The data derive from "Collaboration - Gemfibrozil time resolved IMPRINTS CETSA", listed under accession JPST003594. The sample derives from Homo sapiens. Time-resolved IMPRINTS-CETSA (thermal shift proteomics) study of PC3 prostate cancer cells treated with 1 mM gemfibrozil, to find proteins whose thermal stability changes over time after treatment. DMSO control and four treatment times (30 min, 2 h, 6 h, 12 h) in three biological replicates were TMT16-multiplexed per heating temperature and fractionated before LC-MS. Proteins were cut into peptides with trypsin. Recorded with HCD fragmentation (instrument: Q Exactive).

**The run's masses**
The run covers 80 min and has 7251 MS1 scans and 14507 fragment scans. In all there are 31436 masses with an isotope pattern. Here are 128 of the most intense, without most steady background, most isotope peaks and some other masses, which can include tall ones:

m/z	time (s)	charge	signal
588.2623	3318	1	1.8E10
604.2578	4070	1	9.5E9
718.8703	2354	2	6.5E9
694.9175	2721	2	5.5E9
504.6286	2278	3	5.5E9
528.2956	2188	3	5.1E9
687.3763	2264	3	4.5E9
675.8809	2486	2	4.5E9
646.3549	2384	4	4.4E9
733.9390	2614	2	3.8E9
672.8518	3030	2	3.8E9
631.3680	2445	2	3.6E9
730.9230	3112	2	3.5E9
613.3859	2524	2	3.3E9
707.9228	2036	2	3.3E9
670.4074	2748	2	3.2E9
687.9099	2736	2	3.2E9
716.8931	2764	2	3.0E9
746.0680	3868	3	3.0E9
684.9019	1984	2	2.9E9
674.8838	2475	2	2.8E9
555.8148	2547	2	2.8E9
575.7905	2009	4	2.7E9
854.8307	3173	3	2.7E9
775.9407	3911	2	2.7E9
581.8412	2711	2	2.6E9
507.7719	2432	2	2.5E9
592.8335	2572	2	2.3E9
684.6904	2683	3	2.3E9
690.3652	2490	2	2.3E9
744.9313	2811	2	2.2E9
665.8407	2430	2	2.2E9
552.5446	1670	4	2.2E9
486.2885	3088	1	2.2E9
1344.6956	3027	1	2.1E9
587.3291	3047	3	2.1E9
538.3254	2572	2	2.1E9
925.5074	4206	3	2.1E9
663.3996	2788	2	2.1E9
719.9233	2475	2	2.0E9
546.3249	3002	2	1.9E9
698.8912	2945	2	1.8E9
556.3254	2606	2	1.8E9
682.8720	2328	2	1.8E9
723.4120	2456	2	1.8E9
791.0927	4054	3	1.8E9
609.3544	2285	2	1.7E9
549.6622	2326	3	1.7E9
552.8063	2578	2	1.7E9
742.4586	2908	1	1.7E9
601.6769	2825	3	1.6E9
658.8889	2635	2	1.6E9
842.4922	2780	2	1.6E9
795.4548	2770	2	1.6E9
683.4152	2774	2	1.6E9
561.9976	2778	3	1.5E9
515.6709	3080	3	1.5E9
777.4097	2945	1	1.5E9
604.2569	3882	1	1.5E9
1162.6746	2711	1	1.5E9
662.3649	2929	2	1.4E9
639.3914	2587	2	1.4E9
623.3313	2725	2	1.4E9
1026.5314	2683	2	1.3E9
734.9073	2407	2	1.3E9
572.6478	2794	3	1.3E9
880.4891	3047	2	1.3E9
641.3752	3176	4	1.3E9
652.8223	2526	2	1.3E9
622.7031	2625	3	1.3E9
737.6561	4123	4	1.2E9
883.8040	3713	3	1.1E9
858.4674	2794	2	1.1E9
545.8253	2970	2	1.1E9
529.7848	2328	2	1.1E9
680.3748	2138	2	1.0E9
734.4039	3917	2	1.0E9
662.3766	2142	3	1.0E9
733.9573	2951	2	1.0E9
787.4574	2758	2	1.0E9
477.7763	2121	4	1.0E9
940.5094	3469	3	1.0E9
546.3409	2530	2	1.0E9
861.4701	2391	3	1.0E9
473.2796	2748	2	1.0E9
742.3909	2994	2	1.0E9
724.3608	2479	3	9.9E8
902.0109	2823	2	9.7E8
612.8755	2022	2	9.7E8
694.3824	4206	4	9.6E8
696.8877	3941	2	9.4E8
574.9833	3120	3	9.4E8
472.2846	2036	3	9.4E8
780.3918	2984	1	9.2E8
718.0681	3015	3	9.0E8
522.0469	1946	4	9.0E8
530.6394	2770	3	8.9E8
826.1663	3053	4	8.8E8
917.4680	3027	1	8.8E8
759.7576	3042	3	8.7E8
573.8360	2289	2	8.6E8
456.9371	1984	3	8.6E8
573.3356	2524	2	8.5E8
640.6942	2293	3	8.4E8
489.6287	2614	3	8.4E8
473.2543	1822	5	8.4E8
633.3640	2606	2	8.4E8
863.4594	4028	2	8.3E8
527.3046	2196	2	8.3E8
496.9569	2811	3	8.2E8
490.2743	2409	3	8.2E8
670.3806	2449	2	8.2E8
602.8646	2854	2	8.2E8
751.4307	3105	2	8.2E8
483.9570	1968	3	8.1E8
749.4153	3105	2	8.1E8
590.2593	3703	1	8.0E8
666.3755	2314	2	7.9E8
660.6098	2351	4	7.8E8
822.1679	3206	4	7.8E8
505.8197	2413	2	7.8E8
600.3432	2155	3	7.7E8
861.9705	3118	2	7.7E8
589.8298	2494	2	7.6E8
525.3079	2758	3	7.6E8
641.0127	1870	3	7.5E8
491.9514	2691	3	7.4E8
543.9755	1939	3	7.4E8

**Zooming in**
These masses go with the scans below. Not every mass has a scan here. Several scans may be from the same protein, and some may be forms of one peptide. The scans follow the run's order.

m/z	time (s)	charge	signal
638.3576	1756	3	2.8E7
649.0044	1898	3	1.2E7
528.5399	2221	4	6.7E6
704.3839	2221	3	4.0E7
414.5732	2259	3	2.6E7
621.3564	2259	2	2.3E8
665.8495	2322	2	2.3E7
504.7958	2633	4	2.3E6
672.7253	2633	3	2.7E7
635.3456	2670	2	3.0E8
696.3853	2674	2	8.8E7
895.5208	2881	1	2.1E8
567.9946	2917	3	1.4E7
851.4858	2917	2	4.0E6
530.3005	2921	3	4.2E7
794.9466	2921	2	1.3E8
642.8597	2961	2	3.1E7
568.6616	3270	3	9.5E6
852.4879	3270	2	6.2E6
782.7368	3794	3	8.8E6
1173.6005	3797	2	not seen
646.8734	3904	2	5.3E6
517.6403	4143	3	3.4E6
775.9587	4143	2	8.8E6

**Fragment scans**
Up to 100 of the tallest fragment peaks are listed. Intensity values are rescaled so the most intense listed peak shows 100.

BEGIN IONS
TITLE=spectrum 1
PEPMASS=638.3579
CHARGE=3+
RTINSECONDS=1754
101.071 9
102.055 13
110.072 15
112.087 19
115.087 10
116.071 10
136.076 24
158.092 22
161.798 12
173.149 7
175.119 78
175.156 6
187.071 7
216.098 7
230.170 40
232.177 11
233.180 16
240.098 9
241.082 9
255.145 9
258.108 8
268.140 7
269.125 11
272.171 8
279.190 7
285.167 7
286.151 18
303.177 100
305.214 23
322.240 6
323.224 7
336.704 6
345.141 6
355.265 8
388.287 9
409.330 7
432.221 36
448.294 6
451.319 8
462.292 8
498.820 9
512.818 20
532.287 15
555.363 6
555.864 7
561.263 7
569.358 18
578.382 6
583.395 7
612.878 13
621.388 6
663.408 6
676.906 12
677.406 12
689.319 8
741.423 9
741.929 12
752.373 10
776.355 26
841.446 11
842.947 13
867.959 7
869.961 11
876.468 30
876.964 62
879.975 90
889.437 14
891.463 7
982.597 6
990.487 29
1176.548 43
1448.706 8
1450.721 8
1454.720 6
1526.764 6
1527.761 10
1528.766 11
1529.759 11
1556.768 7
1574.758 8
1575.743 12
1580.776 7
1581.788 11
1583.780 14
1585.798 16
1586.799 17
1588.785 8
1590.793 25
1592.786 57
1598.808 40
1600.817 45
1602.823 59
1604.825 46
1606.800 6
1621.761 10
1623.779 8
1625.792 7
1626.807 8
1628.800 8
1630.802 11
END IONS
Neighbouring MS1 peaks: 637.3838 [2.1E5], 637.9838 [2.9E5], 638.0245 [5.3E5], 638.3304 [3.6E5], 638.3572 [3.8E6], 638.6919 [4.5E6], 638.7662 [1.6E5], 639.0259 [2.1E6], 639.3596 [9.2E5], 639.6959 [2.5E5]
Annotation: Q immonium (101.071); E immonium (102.055); R-NH3 immonium (112.087); y1-NH3 (158.092); y1 (175.119); y2-H2O (285.167); y2-NH3 (286.151); y2 (303.177); cleaved tag (305.214); internal SQE (345.141); y3 (432.221); b3²⁺ (462.292); b4²⁺ (512.818); y4 (561.263); b5²⁺ (569.358); b6²⁺ (612.878); b7²⁺ (676.906); b7²⁺ 13C (677.406); y5 (689.319); b8²⁺ (741.423); b8²⁺ 13C (741.929); y6 (776.355); y7 (889.437); y8 (990.487); y10 (1176.548)
Call: (tmtpro)-K(tmtpro)GETLSQEEQR
Confidence: very strong, 99%
Not ruled out: nothing close

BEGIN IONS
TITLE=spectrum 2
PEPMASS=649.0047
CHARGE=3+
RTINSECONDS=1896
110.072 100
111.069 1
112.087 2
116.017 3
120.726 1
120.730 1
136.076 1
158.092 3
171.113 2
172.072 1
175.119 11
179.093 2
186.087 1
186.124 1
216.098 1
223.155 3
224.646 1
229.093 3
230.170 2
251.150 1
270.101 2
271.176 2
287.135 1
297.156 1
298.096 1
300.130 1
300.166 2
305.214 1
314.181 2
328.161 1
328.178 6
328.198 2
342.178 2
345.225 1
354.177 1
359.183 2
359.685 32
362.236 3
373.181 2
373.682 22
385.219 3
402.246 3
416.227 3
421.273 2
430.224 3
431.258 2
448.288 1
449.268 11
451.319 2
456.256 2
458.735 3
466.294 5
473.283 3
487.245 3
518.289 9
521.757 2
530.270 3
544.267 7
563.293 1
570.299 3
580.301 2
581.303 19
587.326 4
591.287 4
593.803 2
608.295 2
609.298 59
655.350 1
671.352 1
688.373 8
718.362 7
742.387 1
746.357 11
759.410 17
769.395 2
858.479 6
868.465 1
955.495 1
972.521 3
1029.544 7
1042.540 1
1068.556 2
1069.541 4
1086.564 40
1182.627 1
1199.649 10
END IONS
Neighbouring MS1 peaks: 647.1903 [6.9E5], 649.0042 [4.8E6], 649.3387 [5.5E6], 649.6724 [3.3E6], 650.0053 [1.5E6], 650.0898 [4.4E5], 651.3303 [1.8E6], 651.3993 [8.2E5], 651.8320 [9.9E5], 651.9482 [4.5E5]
Annotation: H immonium (110.072); R-NH3 immonium (112.087); y1-NH3 (158.092); internal IG (171.113); internal GN (172.072); y1 (175.119); internal NA (186.087); internal TN (216.098); internal HI-CO (223.155); internal GGN (229.093); internal HI (251.150); internal C(cam)H-CO (270.101); y2-NH3 (271.176); internal ATN (287.135); internal C(cam)H (298.096); internal NAGG (300.130); cleaved tag (305.214); internal GGNV (328.161); y3-NH3 (328.198); internal IGGN (342.178); y3 (345.225); b1 (362.236); b4²⁺ (373.682); y4-NH3 (385.219); y4 (402.246); a2 (421.273); b5²⁺ (430.224); b2-H2O (431.258); b2 (449.268); y5-NH3 (456.256); b6²⁺ (458.735); y5 (473.283); b7²⁺ (487.245); b8²⁺ (544.267); y6-NH3 (570.299); a3 (581.303); y6 (587.326); b3-H2O (591.287); b9²⁺ (593.803); b3 (609.298); y7-NH3 (671.352); y7 (688.373); a4 (718.362); y8-NH3 (742.387); b4 (746.357); y8 (759.410); y9 (858.479); y10-NH3 (955.495); y10 (972.521); y11 (1029.544); y12-H2O (1068.556); y12-NH3 (1069.541); y12 (1086.564); y13-NH3 (1182.627); y13 (1199.649)
Call: (tmtpro)-GSC(cam)HIGGNVATNAGGLR
Confidence: very strong, 99%
Not ruled out: nothing close

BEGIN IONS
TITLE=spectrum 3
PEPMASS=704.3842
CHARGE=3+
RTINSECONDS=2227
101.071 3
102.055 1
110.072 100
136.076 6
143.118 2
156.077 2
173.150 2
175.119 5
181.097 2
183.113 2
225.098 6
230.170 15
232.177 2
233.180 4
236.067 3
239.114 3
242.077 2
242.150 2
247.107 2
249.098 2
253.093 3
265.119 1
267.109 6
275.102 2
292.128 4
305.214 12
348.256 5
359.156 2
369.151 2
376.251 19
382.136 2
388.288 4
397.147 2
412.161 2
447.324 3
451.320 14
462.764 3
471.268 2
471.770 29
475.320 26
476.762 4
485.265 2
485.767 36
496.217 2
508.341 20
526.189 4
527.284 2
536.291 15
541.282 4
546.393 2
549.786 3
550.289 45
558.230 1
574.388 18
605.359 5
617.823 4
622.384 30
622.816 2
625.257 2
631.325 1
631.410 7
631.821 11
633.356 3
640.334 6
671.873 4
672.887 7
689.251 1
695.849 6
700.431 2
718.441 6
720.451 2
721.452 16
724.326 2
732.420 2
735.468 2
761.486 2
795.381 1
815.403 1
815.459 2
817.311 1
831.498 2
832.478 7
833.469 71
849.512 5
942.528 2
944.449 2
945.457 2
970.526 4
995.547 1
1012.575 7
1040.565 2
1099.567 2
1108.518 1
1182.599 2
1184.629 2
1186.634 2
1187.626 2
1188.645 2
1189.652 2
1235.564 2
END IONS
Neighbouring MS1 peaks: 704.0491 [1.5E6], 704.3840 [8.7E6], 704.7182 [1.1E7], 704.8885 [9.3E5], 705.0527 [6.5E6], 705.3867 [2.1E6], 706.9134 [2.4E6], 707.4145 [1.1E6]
Annotation: Q immonium (101.071); E immonium (102.055); H immonium (110.072); Y immonium (136.076); internal DH-CO (225.098); internal HE-CO (239.114); internal HE-H2O (249.098); internal DH (253.093); internal HE (267.109); internal YQ (292.128); cleaved tag (305.214); a1 (348.256); internal VGSD (359.156); b1 (376.251); internal DHE (382.136); internal GSDH (397.147); a2 (447.324); y1 (451.320); b2 (475.320); b7-H2O²⁺ (476.762); b7²⁺ (485.767); y2 (508.341); b8-H2O²⁺ (541.282); a3 (546.393); b8²⁺ (550.289); internal HEYQ (558.230); b3 (574.388); y3-NH3 (605.359); y3 (622.384); b9-H2O²⁺ (622.816); y8-NH3²⁺ (631.325); b4 (631.410); b9²⁺ (631.821); b10²⁺ (695.849); b5-H2O (700.431); b5 (718.441); y4 (721.452); b6-H2O (815.459); y5-NH3 (832.478); b6 (833.469); y5 (849.512); a7 (942.528); b7 (970.526); y6-NH3 (995.547); y6 (1012.575); b8 (1099.567)
Call: (tmtpro)-AVVGSDHEYQVNGK(tmtpro)
Confidence: very strong, 99%
Not ruled out: nothing close

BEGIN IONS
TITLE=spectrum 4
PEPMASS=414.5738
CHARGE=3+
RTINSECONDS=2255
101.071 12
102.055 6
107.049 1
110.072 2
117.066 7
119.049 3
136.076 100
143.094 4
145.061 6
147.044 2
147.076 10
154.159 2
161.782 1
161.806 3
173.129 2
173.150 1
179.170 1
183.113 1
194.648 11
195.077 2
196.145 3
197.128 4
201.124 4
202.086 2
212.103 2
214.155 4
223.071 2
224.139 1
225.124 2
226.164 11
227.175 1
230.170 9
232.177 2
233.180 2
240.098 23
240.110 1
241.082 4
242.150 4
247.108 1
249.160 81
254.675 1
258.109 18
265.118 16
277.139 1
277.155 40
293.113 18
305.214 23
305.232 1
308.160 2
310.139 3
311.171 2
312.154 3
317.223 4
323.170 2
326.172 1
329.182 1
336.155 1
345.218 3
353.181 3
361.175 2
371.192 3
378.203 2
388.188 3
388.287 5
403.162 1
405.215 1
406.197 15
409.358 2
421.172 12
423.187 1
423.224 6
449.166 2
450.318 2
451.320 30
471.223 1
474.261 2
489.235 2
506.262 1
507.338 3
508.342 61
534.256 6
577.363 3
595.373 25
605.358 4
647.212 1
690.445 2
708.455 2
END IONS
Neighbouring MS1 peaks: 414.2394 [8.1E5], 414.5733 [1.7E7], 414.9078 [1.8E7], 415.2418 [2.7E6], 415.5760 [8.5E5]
Annotation: Q immonium (101.071); E immonium (102.055); internal SG-CO (117.066); Y immonium (136.076); internal SG (145.061); internal LS-CO (173.129); internal LS-H2O (183.113); internal LS (201.124); internal QL-CO (214.155); y1²⁺ (226.164); internal EQ-H2O (240.098); internal QL (242.150); a2 (249.160); y2²⁺ (254.675); internal EQ (258.109); internal YE-CO (265.118); b2 (277.155); internal YE (293.113); cleaved tag (305.214); internal QLS-H2O (311.171); internal QLS (329.182); internal EQL-H2O (353.181); internal EQL (371.192); a3 (378.203); b3-H2O (388.188); internal YEQ-H2O (403.162); b3 (406.197); internal YEQ (421.172); y1 (451.320); a4 (506.262); y2 (508.342); b4 (534.256); y3-H2O (577.363); y3 (595.373); y4-H2O (690.445); y4 (708.455)
Call: LYEQLSGK(tmtpro)
Confidence: very strong, 99%
Not ruled out: nothing close

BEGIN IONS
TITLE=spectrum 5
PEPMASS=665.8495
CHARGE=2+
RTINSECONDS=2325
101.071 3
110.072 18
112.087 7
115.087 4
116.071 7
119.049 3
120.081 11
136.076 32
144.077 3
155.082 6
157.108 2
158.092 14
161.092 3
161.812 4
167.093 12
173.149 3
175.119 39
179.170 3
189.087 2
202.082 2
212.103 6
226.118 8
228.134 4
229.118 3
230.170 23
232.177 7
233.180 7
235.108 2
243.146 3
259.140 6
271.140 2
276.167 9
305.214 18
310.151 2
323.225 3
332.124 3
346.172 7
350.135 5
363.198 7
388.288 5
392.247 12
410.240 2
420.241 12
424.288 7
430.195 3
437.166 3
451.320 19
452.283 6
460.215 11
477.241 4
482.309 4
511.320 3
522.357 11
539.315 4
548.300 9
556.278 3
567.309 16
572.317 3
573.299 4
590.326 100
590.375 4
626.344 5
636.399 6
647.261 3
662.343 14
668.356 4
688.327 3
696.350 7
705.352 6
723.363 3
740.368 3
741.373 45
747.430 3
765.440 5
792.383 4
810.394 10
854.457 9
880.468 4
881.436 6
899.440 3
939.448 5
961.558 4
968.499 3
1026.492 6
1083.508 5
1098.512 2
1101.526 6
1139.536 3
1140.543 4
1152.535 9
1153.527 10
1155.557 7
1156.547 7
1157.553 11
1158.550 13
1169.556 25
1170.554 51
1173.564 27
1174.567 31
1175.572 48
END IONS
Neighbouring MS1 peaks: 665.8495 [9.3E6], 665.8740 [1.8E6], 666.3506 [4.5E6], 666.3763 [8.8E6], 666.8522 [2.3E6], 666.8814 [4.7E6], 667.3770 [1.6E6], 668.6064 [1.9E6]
Annotation: R-NH3 immonium (112.087); F immonium (120.081); y1-H2O (157.108); y1-NH3 (158.092); y1 (175.119); y2-NH3 (259.140); y2 (276.167); cleaved tag (305.214); internal FSD-H2O (332.124); y3-NH3 (346.172); internal FSD (350.135); y3 (363.198); b1 (392.247); internal SDLN (430.195); y4-NH3 (460.215); y4 (477.241); a2 (511.320); b2 (539.315); y5-H2O (572.317); y5-NH3 (573.299); y5 (590.326); b3 (626.344); y6-NH3 (688.327); y6 (705.352); b4-H2O (723.363); b4 (741.373); y7 (792.383); b5 (854.457); y8 (939.448); b6 (968.499)
Call: (tmtpro)-SFSDLNSTR
Confidence: very strong, 99%
Not ruled out: nothing close

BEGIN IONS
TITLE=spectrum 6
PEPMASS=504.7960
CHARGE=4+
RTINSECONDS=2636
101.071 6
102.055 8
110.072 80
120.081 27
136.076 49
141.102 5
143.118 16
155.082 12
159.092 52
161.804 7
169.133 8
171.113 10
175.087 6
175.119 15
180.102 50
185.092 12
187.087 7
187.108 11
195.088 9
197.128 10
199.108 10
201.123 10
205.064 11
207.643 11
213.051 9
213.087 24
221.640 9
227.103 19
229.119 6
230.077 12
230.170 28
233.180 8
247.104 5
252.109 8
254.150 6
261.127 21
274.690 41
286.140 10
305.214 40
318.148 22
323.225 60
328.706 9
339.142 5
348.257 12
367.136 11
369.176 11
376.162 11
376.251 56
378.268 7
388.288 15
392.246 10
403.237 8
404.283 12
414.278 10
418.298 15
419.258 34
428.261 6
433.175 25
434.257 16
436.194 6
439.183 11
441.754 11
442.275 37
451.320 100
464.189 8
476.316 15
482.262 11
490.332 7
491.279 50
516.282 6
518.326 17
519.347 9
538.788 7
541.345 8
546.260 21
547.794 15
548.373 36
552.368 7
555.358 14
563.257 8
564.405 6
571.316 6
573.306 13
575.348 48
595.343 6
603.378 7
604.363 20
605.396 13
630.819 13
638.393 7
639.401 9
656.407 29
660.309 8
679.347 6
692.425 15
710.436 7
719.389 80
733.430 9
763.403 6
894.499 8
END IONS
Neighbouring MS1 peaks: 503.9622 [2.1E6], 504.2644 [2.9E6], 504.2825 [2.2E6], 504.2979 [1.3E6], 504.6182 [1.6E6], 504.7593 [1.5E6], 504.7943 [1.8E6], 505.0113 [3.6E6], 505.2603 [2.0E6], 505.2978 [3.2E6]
Annotation: E immonium (102.055); H immonium (110.072); b1²⁺ (221.640); cleaved tag (305.214); b3²⁺ (328.706); a1 (414.278); internal PEPD (439.183); b5²⁺ (441.754); b1 (442.275); y1 (451.320); b7-H2O²⁺ (538.788); b7²⁺ (547.794); y2 (552.368); b2 (555.358); b3-H2O (638.393); y3 (639.401); b3 (656.407); y4-H2O (692.425); y4 (710.436)
Call: (tmtpro)-HLTPEPDIVASTK(tmtpro)
Confidence: very strong, 99%
Not ruled out: nothing close

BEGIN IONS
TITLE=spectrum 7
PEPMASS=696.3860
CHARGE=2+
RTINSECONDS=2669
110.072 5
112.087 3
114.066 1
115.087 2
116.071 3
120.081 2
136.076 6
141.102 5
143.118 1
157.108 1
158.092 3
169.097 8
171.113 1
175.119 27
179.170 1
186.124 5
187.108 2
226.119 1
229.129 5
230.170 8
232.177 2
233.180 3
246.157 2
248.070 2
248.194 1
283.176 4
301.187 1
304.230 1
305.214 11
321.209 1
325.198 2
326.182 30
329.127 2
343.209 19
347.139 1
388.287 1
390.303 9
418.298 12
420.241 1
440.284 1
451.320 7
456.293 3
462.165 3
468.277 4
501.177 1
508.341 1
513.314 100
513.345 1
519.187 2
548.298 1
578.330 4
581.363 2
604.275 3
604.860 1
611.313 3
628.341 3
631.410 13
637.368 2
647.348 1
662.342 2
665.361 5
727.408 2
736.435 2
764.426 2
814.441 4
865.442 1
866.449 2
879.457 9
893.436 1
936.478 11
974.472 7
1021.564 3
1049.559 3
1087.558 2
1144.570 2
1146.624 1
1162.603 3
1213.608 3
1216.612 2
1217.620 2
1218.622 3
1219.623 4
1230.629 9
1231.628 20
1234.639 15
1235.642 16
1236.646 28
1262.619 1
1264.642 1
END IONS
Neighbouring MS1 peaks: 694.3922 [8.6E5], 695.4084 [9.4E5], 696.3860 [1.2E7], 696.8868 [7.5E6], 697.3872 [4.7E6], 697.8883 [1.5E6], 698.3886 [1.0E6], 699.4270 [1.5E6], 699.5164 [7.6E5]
Annotation: R-NH3 immonium (112.087); internal PA-CO (141.102); internal GI-CO (143.118); y1-H2O (157.108); y1-NH3 (158.092); internal PA (169.097); internal GI (171.113); y1 (175.119); internal SV (187.108); y2-NH3 (229.129); y2 (246.157); internal C(cam)S (248.070); cleaved tag (305.214); y3-H2O (325.198); y3-NH3 (326.182); internal C(cam)SV-H2O (329.127); y3 (343.209); internal C(cam)SV (347.139); a1 (390.303); b1 (418.298); y4 (456.293); internal C(cam)SVD (462.165); y5 (513.314); b2 (578.330); y6-NH3 (611.313); y6 (628.341); a3 (637.368); b3-H2O (647.348); b3 (665.361); y7 (727.408); a4 (736.435); b4 (764.426); y8 (814.441); b5 (879.457); b6 (936.478); y9 (974.472); a7 (1021.564); b7 (1049.559); b8 (1146.624)
Call: (tmtpro)-IC(cam)SVDGIPAR
Confidence: very strong, 99%
Not ruled out: nothing close

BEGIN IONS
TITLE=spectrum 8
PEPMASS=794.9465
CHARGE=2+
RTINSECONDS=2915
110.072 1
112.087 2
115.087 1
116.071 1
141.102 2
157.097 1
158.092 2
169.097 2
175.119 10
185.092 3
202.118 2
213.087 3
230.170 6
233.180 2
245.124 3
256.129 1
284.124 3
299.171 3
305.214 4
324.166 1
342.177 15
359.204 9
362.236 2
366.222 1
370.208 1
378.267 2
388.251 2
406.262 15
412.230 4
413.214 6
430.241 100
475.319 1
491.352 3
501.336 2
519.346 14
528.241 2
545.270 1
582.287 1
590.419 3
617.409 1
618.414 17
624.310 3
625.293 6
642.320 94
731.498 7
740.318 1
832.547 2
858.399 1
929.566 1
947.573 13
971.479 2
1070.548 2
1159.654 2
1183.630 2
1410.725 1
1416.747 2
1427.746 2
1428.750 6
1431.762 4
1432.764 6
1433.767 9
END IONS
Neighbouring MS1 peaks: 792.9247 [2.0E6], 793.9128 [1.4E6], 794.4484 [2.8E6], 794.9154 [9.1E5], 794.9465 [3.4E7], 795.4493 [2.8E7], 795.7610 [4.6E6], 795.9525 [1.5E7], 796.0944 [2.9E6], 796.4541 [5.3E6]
Annotation: R-NH3 immonium (112.087); internal AP-CO (141.102); internal PS-CO (157.097); y1-NH3 (158.092); internal AP (169.097); y1 (175.119); internal PS (185.092); internal DP (213.087); y2-NH3 (245.124); internal APS (256.129); internal PDA (284.124); cleaved tag (305.214); y3-NH3 (342.177); y3 (359.204); a1 (378.267); b1 (406.262); y4-H2O (412.230); y4-NH3 (413.214); y4 (430.241); a2 (491.352); b2-H2O (501.336); b2 (519.346); y5-NH3 (528.241); y5 (545.270); a3 (590.419); b3 (618.414); y6-H2O (624.310); y6-NH3 (625.293); y6 (642.320); b4 (731.498); y7-NH3 (740.318); b5 (832.547); y8 (858.399); b6-H2O (929.566); b6 (947.573); y9 (971.479); y10 (1070.548); b8 (1159.654); y11 (1183.630)
Call: (tmtpro)-TLVLTDPDAPSR
Confidence: very strong, 99%
Not ruled out: nothing close

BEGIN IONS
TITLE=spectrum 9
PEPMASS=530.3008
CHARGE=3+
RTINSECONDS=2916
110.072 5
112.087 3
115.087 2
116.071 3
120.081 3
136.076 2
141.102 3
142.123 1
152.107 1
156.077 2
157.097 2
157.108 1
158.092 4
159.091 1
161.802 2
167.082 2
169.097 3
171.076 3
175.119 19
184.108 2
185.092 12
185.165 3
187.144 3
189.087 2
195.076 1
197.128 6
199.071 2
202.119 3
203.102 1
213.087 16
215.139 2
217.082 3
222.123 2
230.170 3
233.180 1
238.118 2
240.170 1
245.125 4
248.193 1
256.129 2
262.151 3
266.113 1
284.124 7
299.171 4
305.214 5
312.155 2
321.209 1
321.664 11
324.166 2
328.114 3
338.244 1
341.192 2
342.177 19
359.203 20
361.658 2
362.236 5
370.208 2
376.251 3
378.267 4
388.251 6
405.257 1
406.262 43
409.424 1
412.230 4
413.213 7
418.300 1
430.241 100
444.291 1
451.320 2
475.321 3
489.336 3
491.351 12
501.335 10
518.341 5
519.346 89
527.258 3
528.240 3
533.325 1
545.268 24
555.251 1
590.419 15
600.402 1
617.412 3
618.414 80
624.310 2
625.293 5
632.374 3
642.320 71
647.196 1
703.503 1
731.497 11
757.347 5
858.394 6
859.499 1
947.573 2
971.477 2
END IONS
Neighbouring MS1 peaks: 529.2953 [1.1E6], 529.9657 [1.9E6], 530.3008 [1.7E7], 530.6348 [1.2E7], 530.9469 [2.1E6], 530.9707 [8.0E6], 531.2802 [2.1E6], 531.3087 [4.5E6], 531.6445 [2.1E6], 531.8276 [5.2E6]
Same neutral mass as scan 8, at another charge and at about the same time. The peaks in common include that scan's b6, y1, y3, y4, y5, y6, y8 and y9.
Annotation: R-NH3 immonium (112.087); internal AP-CO (141.102); internal PS-CO (157.097); y1-H2O (157.108); y1-NH3 (158.092); internal PS-H2O (167.082); internal AP (169.097); y1 (175.119); internal PS (185.092); internal LT-CO (187.144); internal TD-CO (189.087); internal LT-H2O (197.128); internal TD-H2O (199.071); internal DP (213.087); internal LT (215.139); internal TD (217.082); internal APS-H2O (238.118); y2-NH3 (245.125); internal APS (256.129); y2 (262.151); internal PDA (284.124); cleaved tag (305.214); y6²⁺ (321.664); internal DPD (328.114); y3-H2O (341.192); y3-NH3 (342.177); y3 (359.203); a1 (378.267); b1 (406.262); y4-H2O (412.230); y4-NH3 (413.213); y4 (430.241); a2 (491.351); b2-H2O (501.335); b2 (519.346); y5-H2O (527.258); y5-NH3 (528.240); y5 (545.268); a3 (590.419); b3-H2O (600.402); b3 (618.414); y6-H2O (624.310); y6-NH3 (625.293); y6 (642.320); a4 (703.503); b4 (731.497); y7 (757.347); y8 (858.394); b6 (947.573); y9 (971.477)
Call: (tmtpro)-TLVLTDPDAPSR
Confidence: very strong, 99%
Not ruled out: nothing close

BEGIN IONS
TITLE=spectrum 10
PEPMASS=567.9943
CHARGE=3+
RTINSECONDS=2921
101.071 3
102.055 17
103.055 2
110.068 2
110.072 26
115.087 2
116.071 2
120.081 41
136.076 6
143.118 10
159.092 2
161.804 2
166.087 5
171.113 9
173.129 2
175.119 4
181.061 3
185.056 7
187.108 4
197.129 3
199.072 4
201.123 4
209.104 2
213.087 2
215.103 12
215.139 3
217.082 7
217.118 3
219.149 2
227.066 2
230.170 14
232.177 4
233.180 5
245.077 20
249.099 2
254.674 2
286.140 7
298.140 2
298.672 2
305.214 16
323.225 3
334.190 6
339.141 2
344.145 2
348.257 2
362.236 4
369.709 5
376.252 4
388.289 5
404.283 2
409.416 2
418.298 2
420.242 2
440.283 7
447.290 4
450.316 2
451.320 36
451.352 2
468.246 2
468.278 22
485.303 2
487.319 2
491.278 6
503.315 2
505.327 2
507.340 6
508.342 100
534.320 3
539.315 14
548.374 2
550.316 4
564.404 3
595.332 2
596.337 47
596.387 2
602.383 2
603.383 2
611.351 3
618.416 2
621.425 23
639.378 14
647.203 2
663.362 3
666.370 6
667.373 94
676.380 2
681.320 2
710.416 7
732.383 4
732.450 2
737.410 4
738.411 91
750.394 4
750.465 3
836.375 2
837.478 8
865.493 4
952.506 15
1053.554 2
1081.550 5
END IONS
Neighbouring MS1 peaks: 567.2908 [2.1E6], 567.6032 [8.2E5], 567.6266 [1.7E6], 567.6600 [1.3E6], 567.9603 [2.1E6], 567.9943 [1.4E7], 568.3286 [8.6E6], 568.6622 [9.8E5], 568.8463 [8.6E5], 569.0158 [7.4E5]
Annotation: E immonium (102.055); Y immonium (136.076); internal AV-CO (143.118); internal AV (171.113); internal VD-CO (187.108); internal VD (215.103); internal DE-CO (217.082); internal DE-H2O (227.066); internal DE (245.077); y2²⁺ (254.674); internal AVD (286.140); cleaved tag (305.214); internal VDE (344.145); a1 (440.283); y1 (451.320); b1 (468.278); y2 (508.342); b2 (539.315); b3 (596.337); y3 (621.425); a4 (639.378); b4 (667.373); a5 (710.416); b5 (738.411); y4 (750.465); b6 (837.478); y5 (865.493); b7 (952.506); a8 (1053.554); b8 (1081.550)
Call: (tmtpro)-YAGAAVDELGK(tmtpro)
Confidence: very strong, 99%
Not ruled out: nothing close

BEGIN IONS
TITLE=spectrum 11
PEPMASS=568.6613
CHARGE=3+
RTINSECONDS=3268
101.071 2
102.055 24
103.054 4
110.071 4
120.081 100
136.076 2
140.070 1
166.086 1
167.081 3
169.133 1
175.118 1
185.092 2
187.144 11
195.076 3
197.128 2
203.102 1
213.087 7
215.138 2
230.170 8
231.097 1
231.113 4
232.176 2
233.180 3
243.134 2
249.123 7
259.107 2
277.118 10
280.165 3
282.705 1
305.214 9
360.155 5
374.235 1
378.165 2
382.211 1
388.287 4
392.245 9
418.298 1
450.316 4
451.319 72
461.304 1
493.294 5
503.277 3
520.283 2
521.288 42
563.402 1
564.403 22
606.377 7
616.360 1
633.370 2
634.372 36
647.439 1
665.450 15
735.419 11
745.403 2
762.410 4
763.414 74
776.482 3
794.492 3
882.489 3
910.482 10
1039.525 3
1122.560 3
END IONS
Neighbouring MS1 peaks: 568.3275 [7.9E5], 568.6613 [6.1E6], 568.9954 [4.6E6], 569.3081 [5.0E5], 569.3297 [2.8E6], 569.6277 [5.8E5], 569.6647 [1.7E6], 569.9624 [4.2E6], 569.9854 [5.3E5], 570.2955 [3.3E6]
Annotation: E immonium (102.055); F immonium (120.081); internal TL-CO (187.144); internal TL-H2O (197.128); internal ET-CO (203.102); internal ET-H2O (213.087); internal TL (215.138); internal ET (231.097); internal EL (243.134); internal EF-CO (249.123); internal EF-H2O (259.107); internal EF (277.118); y2²⁺ (282.705); cleaved tag (305.214); internal FET-H2O (360.155); internal FET (378.165); b1 (392.245); y1 (451.319); a2 (493.294); b2-H2O (503.277); b2 (521.288); y2 (564.403); a3 (606.377); b3-H2O (616.360); b3 (634.372); y3-H2O (647.439); y3 (665.450); a4 (735.419); b4-H2O (745.403); b4 (763.414); y4-H2O (776.482); y4 (794.492); a5 (882.489); b5 (910.482); b6 (1039.525); b7-H2O (1122.560)
Call: (tmtpro)-SELEFETLK(tmtpro)
Confidence: very strong, 99%
Not ruled out: nothing close

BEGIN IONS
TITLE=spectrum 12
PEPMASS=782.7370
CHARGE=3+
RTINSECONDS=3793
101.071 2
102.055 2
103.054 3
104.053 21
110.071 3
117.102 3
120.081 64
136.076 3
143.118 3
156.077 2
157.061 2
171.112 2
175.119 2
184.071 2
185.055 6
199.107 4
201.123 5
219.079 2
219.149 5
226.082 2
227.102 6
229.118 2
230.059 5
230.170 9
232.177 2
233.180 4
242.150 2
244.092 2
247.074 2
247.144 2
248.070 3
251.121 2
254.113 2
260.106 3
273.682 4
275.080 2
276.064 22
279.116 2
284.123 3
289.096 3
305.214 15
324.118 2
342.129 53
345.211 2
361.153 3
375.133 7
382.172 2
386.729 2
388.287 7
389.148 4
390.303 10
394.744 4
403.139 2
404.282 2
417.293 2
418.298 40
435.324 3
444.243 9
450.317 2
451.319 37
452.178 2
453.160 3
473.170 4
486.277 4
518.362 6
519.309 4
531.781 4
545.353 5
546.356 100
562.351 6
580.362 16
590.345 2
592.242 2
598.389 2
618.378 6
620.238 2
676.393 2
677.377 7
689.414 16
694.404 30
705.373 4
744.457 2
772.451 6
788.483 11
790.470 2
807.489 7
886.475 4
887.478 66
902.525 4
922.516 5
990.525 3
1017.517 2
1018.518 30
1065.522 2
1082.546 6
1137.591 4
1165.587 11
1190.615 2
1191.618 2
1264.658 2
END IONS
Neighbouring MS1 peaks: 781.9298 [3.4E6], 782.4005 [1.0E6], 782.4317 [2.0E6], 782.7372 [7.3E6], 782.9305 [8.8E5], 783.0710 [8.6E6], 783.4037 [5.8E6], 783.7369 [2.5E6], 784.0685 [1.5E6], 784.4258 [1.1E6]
Annotation: Q immonium (101.071); E immonium (102.055); M immonium (104.053); F immonium (120.081); internal PE-CO (199.107); internal DI-CO (201.123); internal DM-CO (219.079); internal FV-CO (219.149); internal NE-H2O (226.082); internal PE (227.102); internal DI (229.118); internal NE (244.092); internal DM (247.074); internal FV (247.144); internal C(cam)D-CO (248.070); internal MF-CO (251.121); internal VC(cam) (260.106); internal C(cam)D (276.064); internal MF (279.116); cleaved tag (305.214); internal PED-H2O (324.118); internal PED (342.129); internal VC(cam)D (375.133); internal C(cam)DI (389.148); a1 (390.303); b1 (418.298); y1 (451.319); internal PEDM (473.170); a2 (518.362); b2 (546.356); y2-H2O (562.351); y2 (580.362); internal PEDMF (620.238); y3-H2O (676.393); y3-NH3 (677.377); y3 (694.404); a4 (744.457); b4 (772.451); y4 (807.489); b5 (887.478); y5 (922.516); a6 (990.525); b6 (1018.518); y6-NH3 (1065.522); y6 (1082.546); a7 (1137.591); b7 (1165.587); b8 (1264.658)
Call: (tmtpro)-IQPEDMFVC(cam)DINEK(tmtpro)
Confidence: very strong, 99%
Not ruled out: nothing close

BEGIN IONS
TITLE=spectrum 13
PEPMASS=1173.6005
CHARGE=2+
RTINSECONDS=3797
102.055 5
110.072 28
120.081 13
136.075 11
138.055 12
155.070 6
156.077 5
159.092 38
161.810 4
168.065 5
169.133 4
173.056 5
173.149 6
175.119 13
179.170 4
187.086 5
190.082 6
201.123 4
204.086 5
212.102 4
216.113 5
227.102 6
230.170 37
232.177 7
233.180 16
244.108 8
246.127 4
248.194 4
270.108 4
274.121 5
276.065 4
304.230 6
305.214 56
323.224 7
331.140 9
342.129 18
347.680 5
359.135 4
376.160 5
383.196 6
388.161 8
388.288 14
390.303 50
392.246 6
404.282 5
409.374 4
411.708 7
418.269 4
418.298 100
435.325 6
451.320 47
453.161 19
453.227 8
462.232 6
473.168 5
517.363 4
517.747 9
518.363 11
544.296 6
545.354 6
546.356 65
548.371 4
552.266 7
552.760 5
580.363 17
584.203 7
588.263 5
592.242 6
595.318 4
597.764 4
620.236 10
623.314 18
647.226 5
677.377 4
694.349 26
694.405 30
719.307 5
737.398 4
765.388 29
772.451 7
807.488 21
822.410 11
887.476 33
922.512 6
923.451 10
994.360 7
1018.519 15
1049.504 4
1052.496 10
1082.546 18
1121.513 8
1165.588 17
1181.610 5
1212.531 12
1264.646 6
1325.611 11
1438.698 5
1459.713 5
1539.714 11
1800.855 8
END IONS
The same neutral mass as scan 12, at another charge and at about the same time. Shared peaks include scan 12's b7, b8, y1, y2, y3, y4, y5 and y6.
Annotation: E immonium (102.055); F immonium (120.081); internal PE (227.102); internal C(cam)D (276.065); cleaved tag (305.214); internal PED (342.129); a1 (390.303); b1 (418.298); y1 (451.320); internal PEDM (473.168); a2 (518.363); b2 (546.356); y2 (580.363); internal PEDMF (620.236); y3-NH3 (677.377); y3 (694.405); internal PEDMFV (719.307); b4 (772.451); y4 (807.488); b5 (887.476); y5 (922.512); b6 (1018.519); y6 (1082.546); b7 (1165.588); y7 (1181.610); b8 (1264.646); y9 (1459.713); b10 (1539.714); y12 (1800.855)
Call: (tmtpro)-IQPEDMFVC(cam)DINEK(tmtpro)
Confidence: very strong, 99%
Not ruled out: nothing close

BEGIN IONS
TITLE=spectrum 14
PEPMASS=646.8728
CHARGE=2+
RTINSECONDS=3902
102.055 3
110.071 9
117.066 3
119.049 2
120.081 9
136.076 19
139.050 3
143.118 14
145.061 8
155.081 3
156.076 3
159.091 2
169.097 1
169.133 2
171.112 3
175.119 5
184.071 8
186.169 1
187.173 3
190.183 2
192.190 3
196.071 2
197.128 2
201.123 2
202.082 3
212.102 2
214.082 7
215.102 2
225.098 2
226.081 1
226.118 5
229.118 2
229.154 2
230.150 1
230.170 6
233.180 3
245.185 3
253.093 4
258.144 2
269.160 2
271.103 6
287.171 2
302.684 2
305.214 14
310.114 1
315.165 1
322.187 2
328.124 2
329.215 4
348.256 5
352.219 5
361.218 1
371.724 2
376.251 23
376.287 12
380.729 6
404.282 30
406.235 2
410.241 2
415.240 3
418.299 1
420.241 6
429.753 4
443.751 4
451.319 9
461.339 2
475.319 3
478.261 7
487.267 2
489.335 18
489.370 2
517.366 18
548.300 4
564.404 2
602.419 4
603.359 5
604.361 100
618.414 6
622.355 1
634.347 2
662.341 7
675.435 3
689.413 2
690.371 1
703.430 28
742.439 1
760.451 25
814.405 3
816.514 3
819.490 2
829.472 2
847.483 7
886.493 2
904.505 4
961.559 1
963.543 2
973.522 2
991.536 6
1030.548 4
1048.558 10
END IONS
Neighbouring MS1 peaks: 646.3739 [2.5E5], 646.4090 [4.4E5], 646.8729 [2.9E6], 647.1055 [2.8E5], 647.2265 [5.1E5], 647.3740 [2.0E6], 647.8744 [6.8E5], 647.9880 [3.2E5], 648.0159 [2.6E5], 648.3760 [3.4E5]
Annotation: internal GS-CO (117.066); internal GI-CO (143.118); internal GS (145.061); internal GI (171.112); internal GSG-H2O (184.071); internal LD-CO (201.123); internal GSG (202.082); internal DV (215.102); internal LD (229.118); y2 (245.185); internal SGI (258.144); cleaved tag (305.214); internal GSGI (315.165); a1 (348.256); b1 (376.251); a2 (461.339); b2 (489.335); b3 (604.361); a4 (675.435); b4 (703.430); b5-H2O (742.439); b5 (760.451); a6 (819.490); b6-H2O (829.472); b6 (847.483); b7-H2O (886.493); b7 (904.505); a8 (963.543); b8-H2O (973.522); b8 (991.536); b9-H2O (1030.548); b9 (1048.558)
Call: (tmtpro)-ALDVGSGSGIL
Confidence: very strong, 99%
Not ruled out: nothing close

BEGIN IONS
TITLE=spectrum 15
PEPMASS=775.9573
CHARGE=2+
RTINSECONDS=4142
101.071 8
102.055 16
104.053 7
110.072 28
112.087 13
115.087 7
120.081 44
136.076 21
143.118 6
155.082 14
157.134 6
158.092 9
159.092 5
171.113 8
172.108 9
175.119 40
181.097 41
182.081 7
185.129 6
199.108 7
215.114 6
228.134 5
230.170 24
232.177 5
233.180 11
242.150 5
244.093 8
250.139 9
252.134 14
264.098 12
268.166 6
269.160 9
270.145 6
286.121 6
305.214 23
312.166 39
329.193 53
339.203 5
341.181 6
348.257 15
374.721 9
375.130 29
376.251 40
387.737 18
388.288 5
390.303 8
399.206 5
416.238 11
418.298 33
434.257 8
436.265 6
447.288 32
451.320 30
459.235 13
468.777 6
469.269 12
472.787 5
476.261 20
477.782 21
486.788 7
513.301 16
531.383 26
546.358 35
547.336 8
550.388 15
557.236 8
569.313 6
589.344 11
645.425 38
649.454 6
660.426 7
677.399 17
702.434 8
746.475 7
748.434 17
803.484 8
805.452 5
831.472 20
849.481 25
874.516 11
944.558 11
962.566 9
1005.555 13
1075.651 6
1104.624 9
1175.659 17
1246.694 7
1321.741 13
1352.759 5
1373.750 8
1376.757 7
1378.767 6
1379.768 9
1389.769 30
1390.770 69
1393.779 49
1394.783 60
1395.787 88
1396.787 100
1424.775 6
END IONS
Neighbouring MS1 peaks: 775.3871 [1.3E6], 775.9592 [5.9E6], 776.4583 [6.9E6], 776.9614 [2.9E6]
Annotation: M immonium (104.053); R-NH3 immonium (112.087); F immonium (120.081); y1-NH3 (158.092); y1 (175.119); y2-NH3 (215.114); cleaved tag (305.214); y3-NH3 (312.166); y3 (329.193); a1 (348.257); b1 (376.251); b2 (447.288); y4-NH3 (459.235); y4 (476.261); b3 (546.358); y5 (589.344); b4 (677.399); y6 (702.434); b5 (748.434); y7 (803.484); b6-H2O (831.472); b6 (849.481); y8 (874.516); b7-H2O (944.558); b7 (962.566); y9 (1005.555); b8 (1075.651); y10 (1104.624); y11 (1175.659)
Call: (tmtpro)-AAVMATLLFPGR
Confidence: very strong, 99%
Not ruled out: nothing close

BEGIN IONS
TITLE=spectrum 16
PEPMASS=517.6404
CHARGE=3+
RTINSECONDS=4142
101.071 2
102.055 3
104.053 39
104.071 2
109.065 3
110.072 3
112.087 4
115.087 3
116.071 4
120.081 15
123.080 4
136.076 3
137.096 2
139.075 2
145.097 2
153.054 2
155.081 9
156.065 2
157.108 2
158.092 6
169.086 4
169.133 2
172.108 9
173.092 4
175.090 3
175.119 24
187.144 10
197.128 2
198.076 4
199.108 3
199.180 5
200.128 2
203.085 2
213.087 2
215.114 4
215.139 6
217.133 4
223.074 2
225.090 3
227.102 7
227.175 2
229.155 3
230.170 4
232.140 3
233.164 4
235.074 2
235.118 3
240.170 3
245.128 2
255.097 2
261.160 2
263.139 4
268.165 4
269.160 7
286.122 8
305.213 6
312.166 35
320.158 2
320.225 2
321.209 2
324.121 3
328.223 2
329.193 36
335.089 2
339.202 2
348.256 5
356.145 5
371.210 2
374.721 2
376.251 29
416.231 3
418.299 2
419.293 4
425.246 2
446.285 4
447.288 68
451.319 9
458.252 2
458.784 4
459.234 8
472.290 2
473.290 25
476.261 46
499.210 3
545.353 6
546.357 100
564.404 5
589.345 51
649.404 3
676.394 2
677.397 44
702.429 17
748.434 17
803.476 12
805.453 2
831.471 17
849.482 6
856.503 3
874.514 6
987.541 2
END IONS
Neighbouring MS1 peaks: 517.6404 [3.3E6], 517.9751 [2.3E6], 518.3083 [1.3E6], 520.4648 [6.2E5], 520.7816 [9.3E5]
The same neutral mass as scan 15, in a different charge state and at about the same time. Recurring here: that scan's b6, y1, y3, y4, y5, y6, y7 and y8.
Annotation: M immonium (104.053); R-NH3 immonium (112.087); F immonium (120.081); internal AT-CO (145.097); internal PG (155.081); y1-H2O (157.108); y1-NH3 (158.092); internal AT (173.092); internal MA-CO (175.090); y1 (175.119); internal TL-CO (187.144); internal TL-H2O (197.128); internal LL-CO (199.180); internal MA (203.085); y2-NH3 (215.114); internal TL (215.139); internal FP-CO (217.133); internal LL (227.175); y2 (232.140); internal LF-CO (233.164); internal FP (245.128); internal LF (261.160); cleaved tag (305.213); y3-NH3 (312.166); internal TLL (328.223); y3 (329.193); a1 (348.256); b1 (376.251); a2 (419.293); b2 (447.288); y4-H2O (458.252); y4-NH3 (459.234); y4 (476.261); b3 (546.357); y5 (589.345); a4 (649.404); b4 (677.397); y6 (702.429); b5 (748.434); y7 (803.476); b6-H2O (831.471); b6 (849.482); y8-H2O (856.503); y8 (874.514); y9-H2O (987.541)
Call: (tmtpro)-AAVMATLLFPGR
Confidence: very strong, 99%
Not ruled out: nothing close

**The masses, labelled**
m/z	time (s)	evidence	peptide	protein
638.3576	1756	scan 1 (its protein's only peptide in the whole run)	(tmtpro)-K(tmtpro)GETLSQEEQR	CHKB (rests on one peptide)
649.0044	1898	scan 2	(tmtpro)-GSC(cam)HIGGNVATNAGGLR	D2HGDH
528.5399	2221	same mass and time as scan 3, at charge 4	(tmtpro)-AVVGSDHEYQVNGK(tmtpro)	SEPTIN9
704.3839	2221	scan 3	(tmtpro)-AVVGSDHEYQVNGK(tmtpro)	SEPTIN9
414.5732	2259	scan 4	LYEQLSGK(tmtpro)	PEBP1
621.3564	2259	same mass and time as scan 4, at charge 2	LYEQLSGK(tmtpro)	PEBP1
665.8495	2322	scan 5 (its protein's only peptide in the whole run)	(tmtpro)-SFSDLNSTR	EMD (rests on one peptide)
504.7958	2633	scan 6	(tmtpro)-HLTPEPDIVASTK(tmtpro)	WDR44
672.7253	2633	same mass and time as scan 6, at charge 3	(tmtpro)-HLTPEPDIVASTK(tmtpro)	WDR44
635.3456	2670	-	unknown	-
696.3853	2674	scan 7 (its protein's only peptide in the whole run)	(tmtpro)-IC(cam)SVDGIPAR	RRAS (rests on one peptide)
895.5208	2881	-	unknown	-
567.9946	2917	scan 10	(tmtpro)-YAGAAVDELGK(tmtpro)	PEBP1
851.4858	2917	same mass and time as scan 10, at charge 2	(tmtpro)-YAGAAVDELGK(tmtpro)	PEBP1
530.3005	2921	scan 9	(tmtpro)-TLVLTDPDAPSR	PEBP1
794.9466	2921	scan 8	(tmtpro)-TLVLTDPDAPSR	PEBP1
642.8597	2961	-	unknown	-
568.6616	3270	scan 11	(tmtpro)-SELEFETLK(tmtpro)	WDR44
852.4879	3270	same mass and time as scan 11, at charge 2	(tmtpro)-SELEFETLK(tmtpro)	WDR44
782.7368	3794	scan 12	(tmtpro)-IQPEDMFVC(cam)DINEK(tmtpro)	APIP
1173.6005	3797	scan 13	(tmtpro)-IQPEDMFVC(cam)DINEK(tmtpro)	APIP
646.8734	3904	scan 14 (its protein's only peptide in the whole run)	(tmtpro)-ALDVGSGSGIL	PCMT1 (rests on one peptide)
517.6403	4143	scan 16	(tmtpro)-AAVMATLLFPGR	APIP
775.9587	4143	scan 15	(tmtpro)-AAVMATLLFPGR	APIP

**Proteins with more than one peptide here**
- Scans 4, 8, 9 and 10: 3 peptides of Phosphatidylethanolamine-binding protein 1 (PEBP1, P30086). These scans cover residues 29-39, 65-76 and 180-187 of its 187 residues.
- Scans 6 and 11: 2 peptides of WD repeat-containing protein 44 (WDR44, Q5JSH3). These scans cover residues 217-229 and 262-270 of its 913 residues.
- Scans 12, 13, 15 and 16: 2 peptides of Methylthioribulose-1-phosphate dehydratase (APIP, Q96GX9). These scans cover residues 68-81 and 120-131 of its 242 residues.